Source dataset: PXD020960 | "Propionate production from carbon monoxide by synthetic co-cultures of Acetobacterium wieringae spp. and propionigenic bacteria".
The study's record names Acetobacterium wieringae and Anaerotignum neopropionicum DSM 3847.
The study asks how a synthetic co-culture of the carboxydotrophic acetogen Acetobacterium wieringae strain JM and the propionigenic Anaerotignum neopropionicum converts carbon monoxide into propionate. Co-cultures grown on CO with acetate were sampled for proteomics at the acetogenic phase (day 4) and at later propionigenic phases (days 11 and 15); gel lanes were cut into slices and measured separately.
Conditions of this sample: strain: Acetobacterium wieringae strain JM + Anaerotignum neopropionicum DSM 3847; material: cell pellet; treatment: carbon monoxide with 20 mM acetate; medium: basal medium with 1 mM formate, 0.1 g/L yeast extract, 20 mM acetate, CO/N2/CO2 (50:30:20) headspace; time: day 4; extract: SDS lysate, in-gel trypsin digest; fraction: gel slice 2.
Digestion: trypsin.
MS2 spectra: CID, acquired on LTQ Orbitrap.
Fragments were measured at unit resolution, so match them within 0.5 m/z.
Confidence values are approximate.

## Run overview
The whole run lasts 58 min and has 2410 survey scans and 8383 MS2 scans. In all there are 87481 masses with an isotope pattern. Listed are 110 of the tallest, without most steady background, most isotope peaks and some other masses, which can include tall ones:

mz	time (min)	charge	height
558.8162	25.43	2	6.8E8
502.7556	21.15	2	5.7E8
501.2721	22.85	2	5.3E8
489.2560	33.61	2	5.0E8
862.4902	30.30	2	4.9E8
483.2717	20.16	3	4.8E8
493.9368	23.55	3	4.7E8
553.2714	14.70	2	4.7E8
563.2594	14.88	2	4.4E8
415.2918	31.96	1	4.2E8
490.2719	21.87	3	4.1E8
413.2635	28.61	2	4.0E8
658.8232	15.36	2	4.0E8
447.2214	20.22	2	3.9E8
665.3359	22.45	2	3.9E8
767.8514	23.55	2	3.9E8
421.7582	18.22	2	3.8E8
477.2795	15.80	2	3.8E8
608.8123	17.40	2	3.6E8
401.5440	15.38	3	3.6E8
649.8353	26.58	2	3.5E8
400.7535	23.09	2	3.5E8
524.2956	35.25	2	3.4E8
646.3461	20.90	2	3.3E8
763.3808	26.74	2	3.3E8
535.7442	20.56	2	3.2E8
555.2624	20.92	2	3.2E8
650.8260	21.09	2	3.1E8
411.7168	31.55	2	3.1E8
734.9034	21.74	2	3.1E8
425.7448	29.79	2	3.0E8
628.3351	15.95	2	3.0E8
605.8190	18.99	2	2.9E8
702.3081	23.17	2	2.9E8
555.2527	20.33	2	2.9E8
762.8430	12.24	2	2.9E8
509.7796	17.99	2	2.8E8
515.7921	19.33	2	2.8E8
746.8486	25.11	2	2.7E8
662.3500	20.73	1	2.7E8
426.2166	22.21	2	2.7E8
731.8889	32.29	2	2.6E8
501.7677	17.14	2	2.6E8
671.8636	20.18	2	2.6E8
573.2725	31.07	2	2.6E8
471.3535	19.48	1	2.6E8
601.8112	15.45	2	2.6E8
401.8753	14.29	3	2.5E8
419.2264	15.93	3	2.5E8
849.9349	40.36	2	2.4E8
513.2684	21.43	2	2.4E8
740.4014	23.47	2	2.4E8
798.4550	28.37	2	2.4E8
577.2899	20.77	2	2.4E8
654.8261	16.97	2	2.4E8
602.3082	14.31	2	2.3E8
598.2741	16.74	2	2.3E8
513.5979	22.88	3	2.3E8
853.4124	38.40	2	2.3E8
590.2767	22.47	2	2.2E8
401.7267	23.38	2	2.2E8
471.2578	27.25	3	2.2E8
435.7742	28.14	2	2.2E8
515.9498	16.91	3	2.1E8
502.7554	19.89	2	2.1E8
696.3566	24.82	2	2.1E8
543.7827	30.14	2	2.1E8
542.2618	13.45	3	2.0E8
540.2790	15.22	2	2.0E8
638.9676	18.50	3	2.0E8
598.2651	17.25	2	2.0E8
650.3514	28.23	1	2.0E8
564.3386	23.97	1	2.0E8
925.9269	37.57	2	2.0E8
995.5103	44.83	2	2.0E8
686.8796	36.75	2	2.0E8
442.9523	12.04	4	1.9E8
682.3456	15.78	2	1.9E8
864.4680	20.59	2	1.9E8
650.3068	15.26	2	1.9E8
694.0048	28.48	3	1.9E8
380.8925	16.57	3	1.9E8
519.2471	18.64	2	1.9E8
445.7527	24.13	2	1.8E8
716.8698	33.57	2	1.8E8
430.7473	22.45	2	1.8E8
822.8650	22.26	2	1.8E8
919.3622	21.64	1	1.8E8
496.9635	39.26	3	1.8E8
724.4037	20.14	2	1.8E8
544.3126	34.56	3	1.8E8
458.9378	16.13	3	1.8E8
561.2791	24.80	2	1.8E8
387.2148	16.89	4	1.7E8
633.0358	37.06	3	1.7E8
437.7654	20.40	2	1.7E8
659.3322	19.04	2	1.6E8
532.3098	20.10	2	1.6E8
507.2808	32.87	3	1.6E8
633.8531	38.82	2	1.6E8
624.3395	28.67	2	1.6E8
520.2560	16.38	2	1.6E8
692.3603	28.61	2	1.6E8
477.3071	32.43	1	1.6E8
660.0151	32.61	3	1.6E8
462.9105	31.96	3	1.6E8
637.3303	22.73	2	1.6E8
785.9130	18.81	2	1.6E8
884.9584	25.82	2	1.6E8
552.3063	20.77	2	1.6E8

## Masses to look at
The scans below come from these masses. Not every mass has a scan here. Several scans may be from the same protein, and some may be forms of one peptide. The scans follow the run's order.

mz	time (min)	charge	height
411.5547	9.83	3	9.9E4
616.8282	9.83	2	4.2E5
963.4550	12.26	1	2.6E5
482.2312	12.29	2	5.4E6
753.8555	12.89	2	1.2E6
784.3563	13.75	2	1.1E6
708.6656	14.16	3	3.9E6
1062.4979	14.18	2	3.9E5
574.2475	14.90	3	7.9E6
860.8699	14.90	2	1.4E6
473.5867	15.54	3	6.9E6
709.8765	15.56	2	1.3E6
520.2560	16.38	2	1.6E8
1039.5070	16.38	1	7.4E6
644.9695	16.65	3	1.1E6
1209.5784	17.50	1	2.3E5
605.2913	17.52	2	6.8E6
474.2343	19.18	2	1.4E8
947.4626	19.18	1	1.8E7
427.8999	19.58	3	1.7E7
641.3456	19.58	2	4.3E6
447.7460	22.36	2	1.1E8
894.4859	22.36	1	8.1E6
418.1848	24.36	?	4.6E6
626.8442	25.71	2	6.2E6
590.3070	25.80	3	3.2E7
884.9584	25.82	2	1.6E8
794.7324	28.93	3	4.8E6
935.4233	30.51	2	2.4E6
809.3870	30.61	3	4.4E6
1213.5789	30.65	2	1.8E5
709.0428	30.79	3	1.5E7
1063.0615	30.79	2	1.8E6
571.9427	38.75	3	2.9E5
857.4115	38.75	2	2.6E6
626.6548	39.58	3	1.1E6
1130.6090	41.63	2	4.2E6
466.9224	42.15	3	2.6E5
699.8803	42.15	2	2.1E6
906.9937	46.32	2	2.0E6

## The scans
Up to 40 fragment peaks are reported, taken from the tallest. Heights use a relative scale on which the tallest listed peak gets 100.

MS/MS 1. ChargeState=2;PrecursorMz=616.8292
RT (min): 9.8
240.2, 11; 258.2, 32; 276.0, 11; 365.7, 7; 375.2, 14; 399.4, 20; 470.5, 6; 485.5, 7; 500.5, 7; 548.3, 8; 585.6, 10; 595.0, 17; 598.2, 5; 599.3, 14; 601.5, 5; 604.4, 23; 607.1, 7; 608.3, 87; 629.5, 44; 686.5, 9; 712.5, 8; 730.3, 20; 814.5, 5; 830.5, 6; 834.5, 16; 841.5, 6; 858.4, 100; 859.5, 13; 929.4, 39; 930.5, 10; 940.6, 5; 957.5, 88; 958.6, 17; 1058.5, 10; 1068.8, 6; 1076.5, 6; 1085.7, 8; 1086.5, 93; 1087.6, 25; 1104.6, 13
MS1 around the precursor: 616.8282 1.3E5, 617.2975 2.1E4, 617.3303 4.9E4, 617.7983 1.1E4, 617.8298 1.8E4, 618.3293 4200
Ion assignments: 258.2: y(2)-18, 276.0: y(2), 365.7: b(6)(2+), 375.2: y(3), 399.4: b(3), 604.4: y(5), 608.3: precursor-18(2+), 629.5: b(5), 730.3: b(6), 830.5: a(7), 834.5: y(7), 841.5: b(7)-17, 858.4: b(7), 859.5: b(7)+i, 957.5: b(8), 958.6: b(8)+i, 1058.5: y(9)-18 or a(9), 1076.5: y(9), 1086.5: b(9), 1087.6: b(9)+i
Hits: {"RIETETQVEK": "very strong"}

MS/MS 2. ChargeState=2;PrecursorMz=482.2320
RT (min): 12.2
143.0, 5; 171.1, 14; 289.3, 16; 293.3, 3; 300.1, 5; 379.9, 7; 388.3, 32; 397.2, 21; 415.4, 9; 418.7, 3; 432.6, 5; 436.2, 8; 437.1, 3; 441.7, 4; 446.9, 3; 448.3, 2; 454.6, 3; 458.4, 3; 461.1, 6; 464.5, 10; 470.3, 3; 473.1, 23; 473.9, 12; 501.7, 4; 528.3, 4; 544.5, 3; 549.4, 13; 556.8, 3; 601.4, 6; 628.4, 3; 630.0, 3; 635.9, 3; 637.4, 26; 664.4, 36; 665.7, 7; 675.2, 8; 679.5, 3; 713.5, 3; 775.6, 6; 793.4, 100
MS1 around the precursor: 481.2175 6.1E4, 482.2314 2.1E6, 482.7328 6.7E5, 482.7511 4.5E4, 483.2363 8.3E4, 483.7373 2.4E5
Ion assignments: 171.1: b(2), 289.3: y(2), 300.1: b(3), 388.3: y(6)-18(2+), 397.2: b(4)-18 or y(6)(2+), 415.4: b(4), 436.2: y(3), 446.9: y(7)(2+), 473.1: precursor-18(2+), 528.3: b(5), 549.4: y(4), 664.4: y(5), 675.2: b(6), 793.4: y(6)
Hits: {"AVEDLM[Oxidation]NR": "very strong"}

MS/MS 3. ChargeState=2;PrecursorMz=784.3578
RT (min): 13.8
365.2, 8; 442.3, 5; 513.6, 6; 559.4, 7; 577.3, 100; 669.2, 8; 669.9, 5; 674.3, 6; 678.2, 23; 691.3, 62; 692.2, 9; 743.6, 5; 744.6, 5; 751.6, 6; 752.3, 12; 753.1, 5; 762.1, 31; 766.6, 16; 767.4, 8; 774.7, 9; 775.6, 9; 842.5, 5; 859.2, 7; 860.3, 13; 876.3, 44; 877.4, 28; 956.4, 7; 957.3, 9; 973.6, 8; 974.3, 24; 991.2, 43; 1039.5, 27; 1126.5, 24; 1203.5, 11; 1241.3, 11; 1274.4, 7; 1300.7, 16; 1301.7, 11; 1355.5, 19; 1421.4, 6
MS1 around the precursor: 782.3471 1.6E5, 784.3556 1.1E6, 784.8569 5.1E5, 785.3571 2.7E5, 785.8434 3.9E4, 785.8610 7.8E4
Ion assignments: 365.2: y(3), 442.3: b(4), 559.4: y(5)-18, 577.3: y(5), 669.2: y(12)-18(2+), 678.2: y(12)(2+), 691.3: y(6), 762.1: y(7), 775.6: precursor-18(2+), 860.3: b(8)-17, 876.3: y(8), 973.6: b(9)-18, 974.3: b(9)-17, 991.2: b(9), 1039.5: y(9), 1126.5: y(10), 1203.5: b(11), 1241.3: y(11), 1274.4: b(12), 1355.5: y(12), 1421.4: b(13)
Hits: {"VINDSYNANPDAM[Oxidation]K": "very strong"}

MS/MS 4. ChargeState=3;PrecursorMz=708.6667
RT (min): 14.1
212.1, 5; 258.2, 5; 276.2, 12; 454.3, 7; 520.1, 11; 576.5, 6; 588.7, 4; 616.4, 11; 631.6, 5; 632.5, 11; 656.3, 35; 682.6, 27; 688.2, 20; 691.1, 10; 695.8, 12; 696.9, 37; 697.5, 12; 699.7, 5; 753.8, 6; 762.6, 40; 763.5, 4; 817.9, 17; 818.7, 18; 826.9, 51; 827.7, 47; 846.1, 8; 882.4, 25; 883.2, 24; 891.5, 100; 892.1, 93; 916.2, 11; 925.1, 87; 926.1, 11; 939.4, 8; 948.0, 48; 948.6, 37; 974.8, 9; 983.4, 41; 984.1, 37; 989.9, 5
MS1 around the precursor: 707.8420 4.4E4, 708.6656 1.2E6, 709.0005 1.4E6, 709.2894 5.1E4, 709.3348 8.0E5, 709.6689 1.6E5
Ion assignments: 212.1: b(3)-18, 258.2: y(2)-18, 276.2: y(2), 454.3: b(5)-18, 520.1: y(9)(2+), 576.5: y(10)(2+), 616.4: y(5), 632.5: y(16)(3+), 656.3: y(17)(3+), 688.2: a(7), 695.8: y(12)-18(2+), 762.6: y(13)(2+), 817.9: y(14)-18(2+), 826.9: y(14)(2+), 882.4: y(15)-18(2+), 891.5: y(15)(2+), 925.1: b(17)(2+), 948.0: y(16)(2+), 983.4: y(17)(2+)
Hits: {"GTALEEDEQLGNNHPKDEK": "very strong"}

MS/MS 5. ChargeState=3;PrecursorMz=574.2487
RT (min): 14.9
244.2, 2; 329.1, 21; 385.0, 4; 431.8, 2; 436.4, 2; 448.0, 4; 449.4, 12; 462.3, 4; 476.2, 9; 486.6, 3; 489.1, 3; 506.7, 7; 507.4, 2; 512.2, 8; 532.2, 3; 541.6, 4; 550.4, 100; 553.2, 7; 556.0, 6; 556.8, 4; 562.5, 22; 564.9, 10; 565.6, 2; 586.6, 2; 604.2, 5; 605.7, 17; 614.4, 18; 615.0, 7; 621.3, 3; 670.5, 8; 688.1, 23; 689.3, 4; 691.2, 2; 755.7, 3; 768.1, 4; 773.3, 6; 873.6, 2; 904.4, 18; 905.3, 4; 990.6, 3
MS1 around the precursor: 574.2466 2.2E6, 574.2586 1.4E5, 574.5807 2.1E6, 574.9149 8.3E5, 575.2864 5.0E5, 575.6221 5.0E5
Ion assignments: 329.1: b(3)-18, 449.4: y(9)(2+), 462.3: y(4), 476.2: b(4)-18, 512.2: y(14)(3+), 550.4: y(11)(2+), 564.9: b(11)-18(2+), 604.2: b(5)-18, 605.7: y(12)-18(2+) or y(12)-17(2+), 614.4: y(12)(2+) or y(6)-18, 688.1: y(13)(2+), 691.2: b(6)-18, 768.1: y(14)(2+)
Hits: {"EGC[Carbamidomethyl]FQSDAHGGIESAR": "very strong"}

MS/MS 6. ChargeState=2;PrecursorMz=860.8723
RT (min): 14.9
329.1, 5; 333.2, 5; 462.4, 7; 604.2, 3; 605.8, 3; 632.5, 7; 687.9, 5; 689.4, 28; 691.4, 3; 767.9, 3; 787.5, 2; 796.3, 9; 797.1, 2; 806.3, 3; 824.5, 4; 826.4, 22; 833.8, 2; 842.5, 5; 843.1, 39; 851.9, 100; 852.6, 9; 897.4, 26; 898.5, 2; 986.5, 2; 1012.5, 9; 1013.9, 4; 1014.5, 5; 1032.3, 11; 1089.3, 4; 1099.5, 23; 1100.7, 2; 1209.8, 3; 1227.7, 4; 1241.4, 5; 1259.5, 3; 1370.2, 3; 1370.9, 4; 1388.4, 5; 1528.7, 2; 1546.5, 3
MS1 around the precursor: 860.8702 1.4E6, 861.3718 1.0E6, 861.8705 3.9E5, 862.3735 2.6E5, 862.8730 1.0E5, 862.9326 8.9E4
Same neutral mass as scan 5, in a different charge state and at about the same time. The peaks in common include that scan's y(4), y(13)(2+) and y(14)(2+).
Ion assignments: 329.1: b(3)-18, 333.2: y(3), 462.4: y(4), 604.2: b(5)-18, 632.5: y(6), 687.9: y(13)(2+), 689.4: y(7), 691.4: b(6)-18, 767.9: y(14)(2+), 787.5: y(15)-18(2+), 796.3: a(7) or y(15)(2+), 806.3: b(7)-18, 824.5: b(7), 826.4: y(8), 851.9: precursor-18(2+), 897.4: y(9), 898.5: y(9)+i, 1012.5: y(10), 1014.5: b(9)-18, 1032.3: b(9), 1089.3: b(10), 1099.5: y(11), 1227.7: y(12), 1241.4: b(12)-18, 1259.5: b(12), 1388.4: b(13), 1528.7: b(15)-18, 1546.5: b(15)
Hits: {"EGC[Carbamidomethyl]FQSDAHGGIESAR": "very strong"}

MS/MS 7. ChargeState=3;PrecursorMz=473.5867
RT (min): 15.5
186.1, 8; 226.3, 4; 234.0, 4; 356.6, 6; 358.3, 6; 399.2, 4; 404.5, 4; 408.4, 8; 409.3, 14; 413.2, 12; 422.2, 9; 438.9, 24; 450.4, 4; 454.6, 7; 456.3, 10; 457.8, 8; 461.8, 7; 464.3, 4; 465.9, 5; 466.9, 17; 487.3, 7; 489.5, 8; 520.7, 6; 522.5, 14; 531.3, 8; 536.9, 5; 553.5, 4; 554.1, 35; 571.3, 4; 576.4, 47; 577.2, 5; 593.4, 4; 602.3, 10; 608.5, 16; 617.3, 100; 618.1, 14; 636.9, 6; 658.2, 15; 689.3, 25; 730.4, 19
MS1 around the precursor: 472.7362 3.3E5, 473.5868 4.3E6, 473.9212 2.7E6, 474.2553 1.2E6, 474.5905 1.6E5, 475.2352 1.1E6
Ion assignments: 186.1: b(2), 358.3: b(4), 409.3: y(8)(2+), 413.2: b(8)-18(2+), 422.2: b(8)(2+), 465.9: b(9)(2+), 466.9: y(9)(2+), 487.3: b(5), 489.5: y(5), 522.5: y(10)-18(2+), 531.3: y(10)(2+), 536.9: b(11)(2+), 576.4: y(6), 577.2: y(6)+i, 593.4: b(12)(2+), 602.3: b(6), 608.5: y(12)-18(2+), 617.3: y(12)(2+), 636.9: b(13)(2+), 689.3: y(7), 730.4: b(7)
Hits: {"GKGDEDKLSAALSK": "very strong"}

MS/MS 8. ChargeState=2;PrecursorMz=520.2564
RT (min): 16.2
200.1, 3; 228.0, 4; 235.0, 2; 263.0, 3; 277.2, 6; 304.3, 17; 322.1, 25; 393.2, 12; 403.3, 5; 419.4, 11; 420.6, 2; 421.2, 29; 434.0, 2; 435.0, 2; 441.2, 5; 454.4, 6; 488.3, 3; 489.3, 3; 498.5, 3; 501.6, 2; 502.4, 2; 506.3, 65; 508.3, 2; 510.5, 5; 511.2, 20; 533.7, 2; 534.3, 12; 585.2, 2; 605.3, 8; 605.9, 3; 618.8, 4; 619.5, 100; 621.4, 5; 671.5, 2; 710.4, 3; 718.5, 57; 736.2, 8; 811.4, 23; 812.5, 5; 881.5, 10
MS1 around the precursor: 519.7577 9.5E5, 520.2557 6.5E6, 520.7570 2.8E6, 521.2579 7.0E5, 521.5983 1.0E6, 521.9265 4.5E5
Ion assignments: 304.3: y(2) or b(3)-18, 322.1: b(3), 393.2: a(4), 403.3: b(4)-18, 419.4: y(3), 420.6: y(3)+i, 421.2: b(4), 441.2: y(7)(2+), 488.3: y(4)-18, 489.3: y(4)-17, 506.3: y(4), 511.2: precursor-18(2+), 534.3: b(5), 619.5: y(5), 621.4: b(6), 718.5: y(6), 736.2: b(7), 881.5: y(7)
Hits: {"TGYVISDER": "very strong"}

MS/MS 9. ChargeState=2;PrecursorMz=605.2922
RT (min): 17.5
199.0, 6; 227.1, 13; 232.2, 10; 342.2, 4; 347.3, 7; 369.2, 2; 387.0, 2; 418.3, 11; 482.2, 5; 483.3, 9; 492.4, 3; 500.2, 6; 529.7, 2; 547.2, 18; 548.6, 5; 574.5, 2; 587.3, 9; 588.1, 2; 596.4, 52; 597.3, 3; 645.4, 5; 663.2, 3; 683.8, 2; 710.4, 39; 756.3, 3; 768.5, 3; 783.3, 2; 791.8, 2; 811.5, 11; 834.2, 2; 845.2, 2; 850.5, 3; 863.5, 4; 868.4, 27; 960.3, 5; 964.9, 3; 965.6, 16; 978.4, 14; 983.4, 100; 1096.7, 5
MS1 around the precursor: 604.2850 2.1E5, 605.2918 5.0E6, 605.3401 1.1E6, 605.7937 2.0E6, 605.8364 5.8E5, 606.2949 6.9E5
Ion assignments: 199.0: a(2), 227.1: b(2), 232.2: y(2), 342.2: b(3), 347.3: y(3), 418.3: y(4), 482.2: b(5)-18, 483.3: y(9)-18(2+) or b(5)-17, 492.4: y(9)(2+), 500.2: b(5), 547.2: y(5), 596.4: precursor-18(2+), 645.4: b(6)-18, 663.2: b(6), 710.4: y(6), 811.5: y(7), 850.5: y(8)-18, 863.5: b(8), 868.4: y(8), 965.6: y(9)-18, 978.4: b(9), 983.4: y(9)
Hits: {"ILDGTYEADGR": "very strong"}

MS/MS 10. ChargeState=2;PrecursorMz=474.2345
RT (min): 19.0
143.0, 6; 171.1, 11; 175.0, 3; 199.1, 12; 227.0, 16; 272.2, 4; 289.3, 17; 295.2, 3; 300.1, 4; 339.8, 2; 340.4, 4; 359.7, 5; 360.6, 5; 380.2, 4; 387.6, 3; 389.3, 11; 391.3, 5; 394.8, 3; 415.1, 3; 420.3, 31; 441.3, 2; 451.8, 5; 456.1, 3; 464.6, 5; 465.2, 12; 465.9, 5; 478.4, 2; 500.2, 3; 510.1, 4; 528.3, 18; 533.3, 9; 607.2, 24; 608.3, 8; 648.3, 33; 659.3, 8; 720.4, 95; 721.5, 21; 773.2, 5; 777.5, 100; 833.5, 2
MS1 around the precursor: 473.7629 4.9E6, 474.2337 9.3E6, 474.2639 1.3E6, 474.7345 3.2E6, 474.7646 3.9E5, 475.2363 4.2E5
Relative to scan 2, the neutral mass is about 16.00 Da lighter. Shared peaks include scan 2's b(2), b(3), b(4), b(5) and y(2). Shifted by that mass: scan 2's b(6) to 659.3, y(3) to 420.3, y(4) to 533.3, y(5) to 648.3, y(6) to 777.5.
Ion assignments: 143.0: a(2), 171.1: b(2), 175.0: y(1), 289.3: y(2), 300.1: b(3), 389.3: y(6)(2+), 415.1: b(4), 420.3: y(3), 465.2: precursor-18(2+), 528.3: b(5), 533.3: y(4), 648.3: y(5), 659.3: b(6), 773.2: b(7), 777.5: y(6)
Hits: {"AVEDLMNR": "very strong"}

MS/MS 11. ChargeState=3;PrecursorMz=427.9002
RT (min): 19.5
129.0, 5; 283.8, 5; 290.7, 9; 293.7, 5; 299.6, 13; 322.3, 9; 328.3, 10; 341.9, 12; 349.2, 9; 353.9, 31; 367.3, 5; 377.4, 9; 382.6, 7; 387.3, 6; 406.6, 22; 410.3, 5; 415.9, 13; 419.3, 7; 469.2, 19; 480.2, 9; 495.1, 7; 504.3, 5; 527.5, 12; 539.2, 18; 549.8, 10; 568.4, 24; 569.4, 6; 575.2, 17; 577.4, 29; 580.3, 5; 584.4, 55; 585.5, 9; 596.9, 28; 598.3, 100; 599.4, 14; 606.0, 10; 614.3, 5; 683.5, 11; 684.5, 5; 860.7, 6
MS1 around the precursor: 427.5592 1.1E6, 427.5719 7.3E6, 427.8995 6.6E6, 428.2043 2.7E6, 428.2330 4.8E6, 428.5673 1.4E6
Ion assignments: 129.0: b(2), 387.3: b(4)-17, 539.2: y(4), 568.4: b(10)(2+) or y(9)-18(2+), 577.4: y(9)(2+), 596.9: y(10)-18(2+), 606.0: y(10)(2+), 614.3: b(6)
Hits: {"AGFKPLETYQK": "very strong"}

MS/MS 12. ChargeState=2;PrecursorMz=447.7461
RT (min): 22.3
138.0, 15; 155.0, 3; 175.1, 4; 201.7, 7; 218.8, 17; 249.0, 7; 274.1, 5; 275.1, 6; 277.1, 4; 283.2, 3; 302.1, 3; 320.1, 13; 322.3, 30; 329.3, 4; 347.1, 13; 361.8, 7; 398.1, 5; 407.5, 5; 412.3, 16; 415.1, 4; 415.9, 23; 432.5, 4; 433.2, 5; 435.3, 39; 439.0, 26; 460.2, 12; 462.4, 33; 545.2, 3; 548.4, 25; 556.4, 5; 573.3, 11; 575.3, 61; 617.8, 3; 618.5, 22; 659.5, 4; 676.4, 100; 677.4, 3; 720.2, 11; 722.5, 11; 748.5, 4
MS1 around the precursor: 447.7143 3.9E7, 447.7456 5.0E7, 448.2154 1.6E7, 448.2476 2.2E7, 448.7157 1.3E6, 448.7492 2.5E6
Ion assignments: 175.1: y(1), 218.8: b(2), 322.3: y(2), 347.1: b(3), 412.3: y(6)(2+), 435.3: y(3), 439.0: precursor-18(2+), 460.2: b(4), 545.2: a(5), 548.4: y(4), 556.4: b(5)-17, 573.3: b(5), 659.5: y(5)-17, 676.4: y(5), 677.4: y(5)+i, 720.2: b(6)
Hits: {"AM[Oxidation]QILFR": "very strong"}

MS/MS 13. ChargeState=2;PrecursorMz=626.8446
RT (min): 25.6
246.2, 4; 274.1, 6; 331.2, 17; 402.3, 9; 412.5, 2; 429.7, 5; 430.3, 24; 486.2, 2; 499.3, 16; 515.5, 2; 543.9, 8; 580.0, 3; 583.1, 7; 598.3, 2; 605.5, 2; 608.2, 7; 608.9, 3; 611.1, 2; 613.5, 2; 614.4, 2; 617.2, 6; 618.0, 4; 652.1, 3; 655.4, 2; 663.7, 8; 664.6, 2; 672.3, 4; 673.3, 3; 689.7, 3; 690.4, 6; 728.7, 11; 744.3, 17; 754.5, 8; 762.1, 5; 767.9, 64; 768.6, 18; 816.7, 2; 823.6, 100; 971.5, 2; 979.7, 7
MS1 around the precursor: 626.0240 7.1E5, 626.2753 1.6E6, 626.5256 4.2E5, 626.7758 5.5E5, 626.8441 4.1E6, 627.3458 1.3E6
Ion assignments: 246.2: a(2), 274.1: b(2), 331.2: b(3), 402.3: y(4), 430.3: b(4), 499.3: y(5), 618.0: precursor-18(2+), 754.5: b(8), 823.6: y(9), 979.7: y(11)
Hits: {"C[Carbamidomethyl]IGVPAGVPGGIR": "very strong"}

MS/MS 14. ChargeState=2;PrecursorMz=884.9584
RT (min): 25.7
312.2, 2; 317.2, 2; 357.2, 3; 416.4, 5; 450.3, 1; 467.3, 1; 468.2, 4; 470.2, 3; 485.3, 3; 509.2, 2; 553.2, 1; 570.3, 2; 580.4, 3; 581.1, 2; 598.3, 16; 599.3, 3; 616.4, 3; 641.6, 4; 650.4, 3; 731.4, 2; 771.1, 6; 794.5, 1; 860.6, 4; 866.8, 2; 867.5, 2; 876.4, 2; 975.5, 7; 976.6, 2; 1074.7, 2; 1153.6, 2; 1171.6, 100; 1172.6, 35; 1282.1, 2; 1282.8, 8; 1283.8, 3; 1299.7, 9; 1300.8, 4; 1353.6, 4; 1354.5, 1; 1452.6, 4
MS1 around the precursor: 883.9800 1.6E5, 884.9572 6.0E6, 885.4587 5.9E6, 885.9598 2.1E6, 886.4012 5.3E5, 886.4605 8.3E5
Ion assignments: 317.2: y(3), 357.2: b(4), 416.4: y(4), 470.2: b(5), 580.4: b(6)-18, 598.3: b(6), 616.4: y(6), 650.4: y(12)(2+), 731.4: y(7), 771.1: y(15)(2+), 794.5: b(8), 860.6: y(8), 975.5: y(9), 976.6: y(9)+i, 1171.6: y(11), 1172.6: y(11)+i, 1282.8: y(12)-17, 1283.8: y(12)-17+i, 1299.7: y(12), 1300.8: y(12)+i, 1353.6: b(13), 1354.5: b(13)+i
Hits: {"IDAGLQPVDEDTVVAAR": "very strong"}

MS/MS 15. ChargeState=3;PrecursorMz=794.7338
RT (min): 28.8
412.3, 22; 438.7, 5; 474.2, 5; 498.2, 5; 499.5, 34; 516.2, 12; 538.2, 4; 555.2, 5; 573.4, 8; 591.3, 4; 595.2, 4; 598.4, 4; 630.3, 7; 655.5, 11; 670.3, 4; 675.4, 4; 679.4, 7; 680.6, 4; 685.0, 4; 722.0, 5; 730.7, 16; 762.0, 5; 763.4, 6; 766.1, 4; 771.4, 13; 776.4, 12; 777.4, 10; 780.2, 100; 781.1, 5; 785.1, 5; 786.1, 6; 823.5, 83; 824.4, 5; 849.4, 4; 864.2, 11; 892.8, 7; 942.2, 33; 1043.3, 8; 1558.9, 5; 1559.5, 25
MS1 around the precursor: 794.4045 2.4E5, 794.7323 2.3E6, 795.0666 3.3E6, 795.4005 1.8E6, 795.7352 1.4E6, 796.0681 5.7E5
Compared with scan 13, this peptide measures about 1129.50 Da heavier. The peaks in common include scan 13's y(5) and y(9). Moved by the same mass: scan 13's b(4) to 1559.5 (b(17) here).
Ion assignments: 412.3: y(9)(2+), 499.5: y(5), 598.4: y(6), 655.5: y(7), 670.3: y(14)(2+), 722.0: b(16)-18(2+), 730.7: b(16)(2+), 763.4: y(16)(2+), 771.4: b(17)-18(2+), 780.2: b(17)(2+), 823.5: y(9), 824.4: y(9)+i, 849.4: y(18)(2+), 864.2: b(19)(2+), 892.8: b(20)(2+), 942.2: b(21)(2+), 1043.3: b(12), 1559.5: b(17)
Hits: {"GAGVQGSQN[Deamidated]GSVSC[Carbamidomethyl]IGVPAGVPGGIR": "moderate"}

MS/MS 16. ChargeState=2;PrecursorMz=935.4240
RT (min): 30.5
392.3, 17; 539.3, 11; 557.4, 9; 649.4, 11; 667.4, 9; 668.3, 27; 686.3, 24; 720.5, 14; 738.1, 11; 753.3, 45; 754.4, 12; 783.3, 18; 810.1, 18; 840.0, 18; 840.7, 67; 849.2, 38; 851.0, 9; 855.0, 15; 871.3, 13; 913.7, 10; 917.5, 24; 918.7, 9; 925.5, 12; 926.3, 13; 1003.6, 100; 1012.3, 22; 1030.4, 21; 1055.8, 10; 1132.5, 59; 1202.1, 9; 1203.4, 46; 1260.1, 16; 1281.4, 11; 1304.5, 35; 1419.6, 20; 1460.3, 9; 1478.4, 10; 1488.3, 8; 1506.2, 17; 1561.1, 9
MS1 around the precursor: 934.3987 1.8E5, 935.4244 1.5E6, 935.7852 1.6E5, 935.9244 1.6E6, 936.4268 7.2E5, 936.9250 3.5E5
Ion assignments: 392.3: y(4), 649.4: b(6)-18, 667.4: b(6), 668.3: y(6), 738.1: b(7), 783.3: y(7), 840.7: y(8), 849.2: b(8)-18, 926.3: precursor-18(2+), 1003.6: y(9), 1012.3: b(9)-18, 1030.4: b(9), 1132.5: y(10), 1203.4: y(11), 1304.5: y(12), 1419.6: y(13), 1478.4: b(13)
Hits: {"YSISDTAEYGDYITGSK": "very strong"}

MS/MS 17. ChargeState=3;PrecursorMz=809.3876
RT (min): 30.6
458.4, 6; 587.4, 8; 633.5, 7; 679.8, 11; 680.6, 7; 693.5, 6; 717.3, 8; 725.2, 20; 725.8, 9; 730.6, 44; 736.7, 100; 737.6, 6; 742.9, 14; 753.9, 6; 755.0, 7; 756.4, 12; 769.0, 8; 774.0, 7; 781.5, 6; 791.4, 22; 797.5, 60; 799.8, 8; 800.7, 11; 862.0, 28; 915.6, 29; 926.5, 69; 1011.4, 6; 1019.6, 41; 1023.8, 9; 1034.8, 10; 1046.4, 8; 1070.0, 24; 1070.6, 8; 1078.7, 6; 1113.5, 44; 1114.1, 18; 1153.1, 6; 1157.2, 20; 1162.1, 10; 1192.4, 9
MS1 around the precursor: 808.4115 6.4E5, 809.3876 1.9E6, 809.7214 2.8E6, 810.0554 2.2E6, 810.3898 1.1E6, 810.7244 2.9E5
Ion assignments: 458.4: y(8)(2+), 725.2: y(13)(2+), 742.9: y(19)(3+), 756.4: b(13)(2+), 862.0: y(15)(2+) or b(15)(2+), 915.6: y(8), 926.5: y(16)(2+), 1019.6: y(17)(2+), 1046.4: b(9)-18, 1070.0: y(18)(2+), 1078.7: y(9), 1113.5: y(19)(2+), 1157.2: y(20)(2+), 1192.4: y(10)
Hits: {"LSSTWEC[Carbamidomethyl]ISAVNYPNTYHGVK": "very strong"}

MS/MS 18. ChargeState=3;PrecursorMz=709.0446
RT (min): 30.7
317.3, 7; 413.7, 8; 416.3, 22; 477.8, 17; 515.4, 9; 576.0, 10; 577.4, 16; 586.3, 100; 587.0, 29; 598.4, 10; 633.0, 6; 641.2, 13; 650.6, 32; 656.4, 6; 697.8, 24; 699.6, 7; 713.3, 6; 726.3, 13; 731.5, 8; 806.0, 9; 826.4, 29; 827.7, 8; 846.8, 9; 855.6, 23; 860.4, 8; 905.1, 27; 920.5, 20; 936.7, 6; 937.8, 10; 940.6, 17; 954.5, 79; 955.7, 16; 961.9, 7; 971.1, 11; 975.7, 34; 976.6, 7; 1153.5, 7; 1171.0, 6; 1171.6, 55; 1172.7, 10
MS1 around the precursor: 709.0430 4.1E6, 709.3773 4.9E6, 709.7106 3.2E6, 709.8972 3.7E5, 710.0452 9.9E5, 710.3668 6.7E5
Relative to scan 14, the neutral mass is about 356.21 Da heavier. Shared peaks include that scan's y(3), y(4), y(7), y(8), y(9), y(11) and y(12)(2+). Moved by the same mass: that scan's b(5) to 826.4 (b(8) here), b(6) to 954.5 (b(9) here).
Ion assignments: 317.3: y(3), 413.7: b(8)(2+), 416.3: y(4), 477.8: b(9)(2+), 515.4: y(5), 576.0: b(11)(2+), 577.4: y(11)-18(2+), 586.3: y(11)(2+), 598.4: y(6)-18, 650.6: y(12)(2+), 656.4: b(6), 731.5: y(7), 806.0: b(15)(2+), 826.4: b(8), 855.6: b(16)(2+), 860.4: y(8), 905.1: b(17)(2+), 936.7: b(9)-18, 940.6: b(18)(2+), 954.5: b(9), 955.7: b(9)+i, 975.7: y(9), 976.6: y(9)+i, 1153.5: y(11)-18, 1171.6: y(11), 1172.7: y(11)+i
Hits: {"DLKIDAGLQPVDEDTVVAAR": "very strong"}

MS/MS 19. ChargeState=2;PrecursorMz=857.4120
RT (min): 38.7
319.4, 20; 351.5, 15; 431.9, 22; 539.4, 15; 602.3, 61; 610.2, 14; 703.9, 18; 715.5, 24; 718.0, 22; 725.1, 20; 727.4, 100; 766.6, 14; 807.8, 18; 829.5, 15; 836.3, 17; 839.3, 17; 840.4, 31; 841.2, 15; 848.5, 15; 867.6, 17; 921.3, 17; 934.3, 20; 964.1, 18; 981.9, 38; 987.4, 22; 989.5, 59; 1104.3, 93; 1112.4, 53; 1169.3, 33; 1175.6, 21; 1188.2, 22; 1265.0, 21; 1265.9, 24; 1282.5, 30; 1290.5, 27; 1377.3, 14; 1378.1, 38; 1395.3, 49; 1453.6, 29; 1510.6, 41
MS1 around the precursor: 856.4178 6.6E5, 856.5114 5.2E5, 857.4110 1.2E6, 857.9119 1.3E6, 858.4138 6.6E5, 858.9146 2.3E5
Ion assignments: 431.9: y(4), 602.3: y(6), 610.2: b(5), 715.5: y(7), 725.1: b(6), 727.4: y(13)(2+), 829.5: y(8), 848.5: precursor-18(2+), 989.5: y(9), 1104.3: y(10), 1112.4: b(9), 1169.3: b(10), 1175.6: y(11), 1282.5: b(11), 1290.5: y(12), 1453.6: y(13), 1510.6: b(13)
Hits: {"LFYDADC[Carbamidomethyl]NLGLLDGK": "very strong"}

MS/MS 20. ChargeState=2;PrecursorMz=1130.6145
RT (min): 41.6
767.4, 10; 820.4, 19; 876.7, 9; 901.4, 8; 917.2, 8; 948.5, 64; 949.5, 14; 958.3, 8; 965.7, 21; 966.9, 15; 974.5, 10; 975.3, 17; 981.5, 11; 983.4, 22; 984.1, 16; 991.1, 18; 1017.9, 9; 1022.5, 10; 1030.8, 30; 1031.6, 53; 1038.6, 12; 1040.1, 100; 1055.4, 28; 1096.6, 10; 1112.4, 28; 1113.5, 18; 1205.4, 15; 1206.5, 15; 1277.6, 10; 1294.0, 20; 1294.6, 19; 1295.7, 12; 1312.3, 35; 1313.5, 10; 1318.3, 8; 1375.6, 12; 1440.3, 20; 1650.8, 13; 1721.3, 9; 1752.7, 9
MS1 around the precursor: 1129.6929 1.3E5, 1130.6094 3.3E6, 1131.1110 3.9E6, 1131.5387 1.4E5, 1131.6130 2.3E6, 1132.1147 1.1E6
Ion assignments: no assignments
Hits: no peptide assigned

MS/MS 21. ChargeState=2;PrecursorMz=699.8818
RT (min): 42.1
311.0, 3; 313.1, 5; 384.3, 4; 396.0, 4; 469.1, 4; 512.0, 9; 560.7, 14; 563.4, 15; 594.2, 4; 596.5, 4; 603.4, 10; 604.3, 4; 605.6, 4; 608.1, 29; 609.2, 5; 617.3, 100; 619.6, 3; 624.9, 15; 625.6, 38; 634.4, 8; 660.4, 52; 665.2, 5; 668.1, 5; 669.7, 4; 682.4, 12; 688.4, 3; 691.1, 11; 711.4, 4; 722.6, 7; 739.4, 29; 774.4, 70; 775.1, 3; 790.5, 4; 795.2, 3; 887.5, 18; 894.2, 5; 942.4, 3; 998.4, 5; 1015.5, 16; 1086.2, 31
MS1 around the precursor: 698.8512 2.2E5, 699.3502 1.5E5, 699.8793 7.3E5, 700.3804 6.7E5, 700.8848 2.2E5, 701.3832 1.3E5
Ion assignments: 313.1: b(3), 384.3: b(4), 512.0: b(5), 560.7: b(10)(2+), 563.4: y(4), 608.1: y(10)(2+), 617.3: b(11)(2+), 625.6: b(6), 660.4: y(5), 691.1: precursor-18(2+), 711.4: a(7), 722.6: b(7)-17, 739.4: b(7), 774.4: y(6), 887.5: y(7), 998.4: y(8)-17, 1015.5: y(8), 1086.2: y(9)
Hits: {"ALQAQINPHFLF": "very strong"}

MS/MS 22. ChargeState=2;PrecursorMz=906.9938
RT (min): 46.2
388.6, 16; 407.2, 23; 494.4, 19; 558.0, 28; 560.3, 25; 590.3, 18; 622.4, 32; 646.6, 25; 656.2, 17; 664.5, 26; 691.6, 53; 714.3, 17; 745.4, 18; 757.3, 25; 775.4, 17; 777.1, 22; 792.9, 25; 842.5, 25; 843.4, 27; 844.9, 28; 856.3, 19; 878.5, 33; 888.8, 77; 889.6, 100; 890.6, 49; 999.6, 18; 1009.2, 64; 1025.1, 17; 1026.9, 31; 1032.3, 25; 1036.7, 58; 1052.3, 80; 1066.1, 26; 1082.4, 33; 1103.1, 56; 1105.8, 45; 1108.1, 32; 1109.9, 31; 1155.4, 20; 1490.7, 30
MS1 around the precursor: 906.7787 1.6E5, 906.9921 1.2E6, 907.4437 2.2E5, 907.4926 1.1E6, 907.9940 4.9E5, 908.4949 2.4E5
Ion assignments: no assignments
Hits: unidentified

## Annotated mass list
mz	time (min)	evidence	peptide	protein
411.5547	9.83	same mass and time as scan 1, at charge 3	RIETETQVEK	ilvC
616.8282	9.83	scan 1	RIETETQVEK	ilvC
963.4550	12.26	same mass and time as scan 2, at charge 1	AVEDLM[Oxidation]NR	pduC
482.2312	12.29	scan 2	AVEDLM[Oxidation]NR	pduC
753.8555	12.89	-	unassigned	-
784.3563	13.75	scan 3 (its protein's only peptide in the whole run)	VINDSYNANPDAM[Oxidation]K	murF (rests on one peptide)
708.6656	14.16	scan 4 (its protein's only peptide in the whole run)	GTALEEDEQLGNNHPKDEK	Stage 0 sporulation protein A homolog (A0A1F2PGR4) (rests on one peptide)
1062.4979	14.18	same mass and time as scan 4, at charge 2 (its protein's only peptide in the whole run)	GTALEEDEQLGNNHPKDEK	Stage 0 sporulation protein A homolog (A0A1F2PGR4) (rests on one peptide)
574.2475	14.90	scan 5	EGC[Carbamidomethyl]FQSDAHGGIESAR	histidine kinase (A0A5D0WP06)
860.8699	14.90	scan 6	EGC[Carbamidomethyl]FQSDAHGGIESAR	histidine kinase (A0A5D0WP06)
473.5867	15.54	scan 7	GKGDEDKLSAALSK	Elongation factor G (A0A136WF04)
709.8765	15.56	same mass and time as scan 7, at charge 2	GKGDEDKLSAALSK	Elongation factor G (A0A136WF04)
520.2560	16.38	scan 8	TGYVISDER	pduC
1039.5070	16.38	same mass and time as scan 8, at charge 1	TGYVISDER	pduC
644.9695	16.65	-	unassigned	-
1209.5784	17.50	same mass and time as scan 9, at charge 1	ILDGTYEADGR	histidine kinase (A0A5D0WP06)
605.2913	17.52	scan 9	ILDGTYEADGR	histidine kinase (A0A5D0WP06)
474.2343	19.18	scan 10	AVEDLMNR	pduC
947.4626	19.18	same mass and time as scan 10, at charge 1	AVEDLMNR	pduC
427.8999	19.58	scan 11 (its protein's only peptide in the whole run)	AGFKPLETYQK	apeA (rests on one peptide)
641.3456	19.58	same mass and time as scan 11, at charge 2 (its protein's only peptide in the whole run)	AGFKPLETYQK	apeA (rests on one peptide)
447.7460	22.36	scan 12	AM[Oxidation]QILFR	pduC
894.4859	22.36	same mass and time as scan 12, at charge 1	AM[Oxidation]QILFR	pduC
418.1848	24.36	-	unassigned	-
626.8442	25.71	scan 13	C[Carbamidomethyl]IGVPAGVPGGIR	pduC
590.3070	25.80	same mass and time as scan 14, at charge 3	IDAGLQPVDEDTVVAAR	pduC
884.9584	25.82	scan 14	IDAGLQPVDEDTVVAAR	pduC
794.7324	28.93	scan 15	GAGVQGSQN[Deamidated]GSVSC[Carbamidomethyl]IGVPAGVPGGIR (uncertain)	pduC, if the peptide is right
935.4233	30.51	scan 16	YSISDTAEYGDYITGSK	ilvC
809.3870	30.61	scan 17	LSSTWEC[Carbamidomethyl]ISAVNYPNTYHGVK	pduC
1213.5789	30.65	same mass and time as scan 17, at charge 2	LSSTWEC[Carbamidomethyl]ISAVNYPNTYHGVK	pduC
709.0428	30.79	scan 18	DLKIDAGLQPVDEDTVVAAR	pduC
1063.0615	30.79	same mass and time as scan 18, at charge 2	DLKIDAGLQPVDEDTVVAAR	pduC
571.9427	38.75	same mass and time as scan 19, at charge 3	LFYDADC[Carbamidomethyl]NLGLLDGK	ilvC
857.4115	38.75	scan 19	LFYDADC[Carbamidomethyl]NLGLLDGK	ilvC
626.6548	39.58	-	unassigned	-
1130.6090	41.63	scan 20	unassigned	-
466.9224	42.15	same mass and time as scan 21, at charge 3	ALQAQINPHFLF	histidine kinase (A0A5D0WP06)
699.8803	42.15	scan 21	ALQAQINPHFLF	histidine kinase (A0A5D0WP06)
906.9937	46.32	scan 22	unassigned	-

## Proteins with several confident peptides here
- Scans 1, 16 and 19: 3 peptides of Ketol-acid reductoisomerase (NADP(+)) (ilvC, A0A1F2PJ06). These scans cover residues 4-18, 249-265 and 307-316 of its 330 residues.
- Scans 2, 8, 10, 12, 13, 14, 17 and 18: 7 peptides of Propanediol dehydratase large subunit (pduC, A0A1F2PG46). These scans cover residues 302-314, 393-412, 418-424, 459-466 and 508-537 of its 553 residues. Scan 15 may belong here too.
- Scans 5, 6, 9 and 21: 3 peptides of histidine kinase (FXB42_08215, A0A5D0WP06). These scans cover residues 62-77, 209-220 and 356-366 of its 417 residues.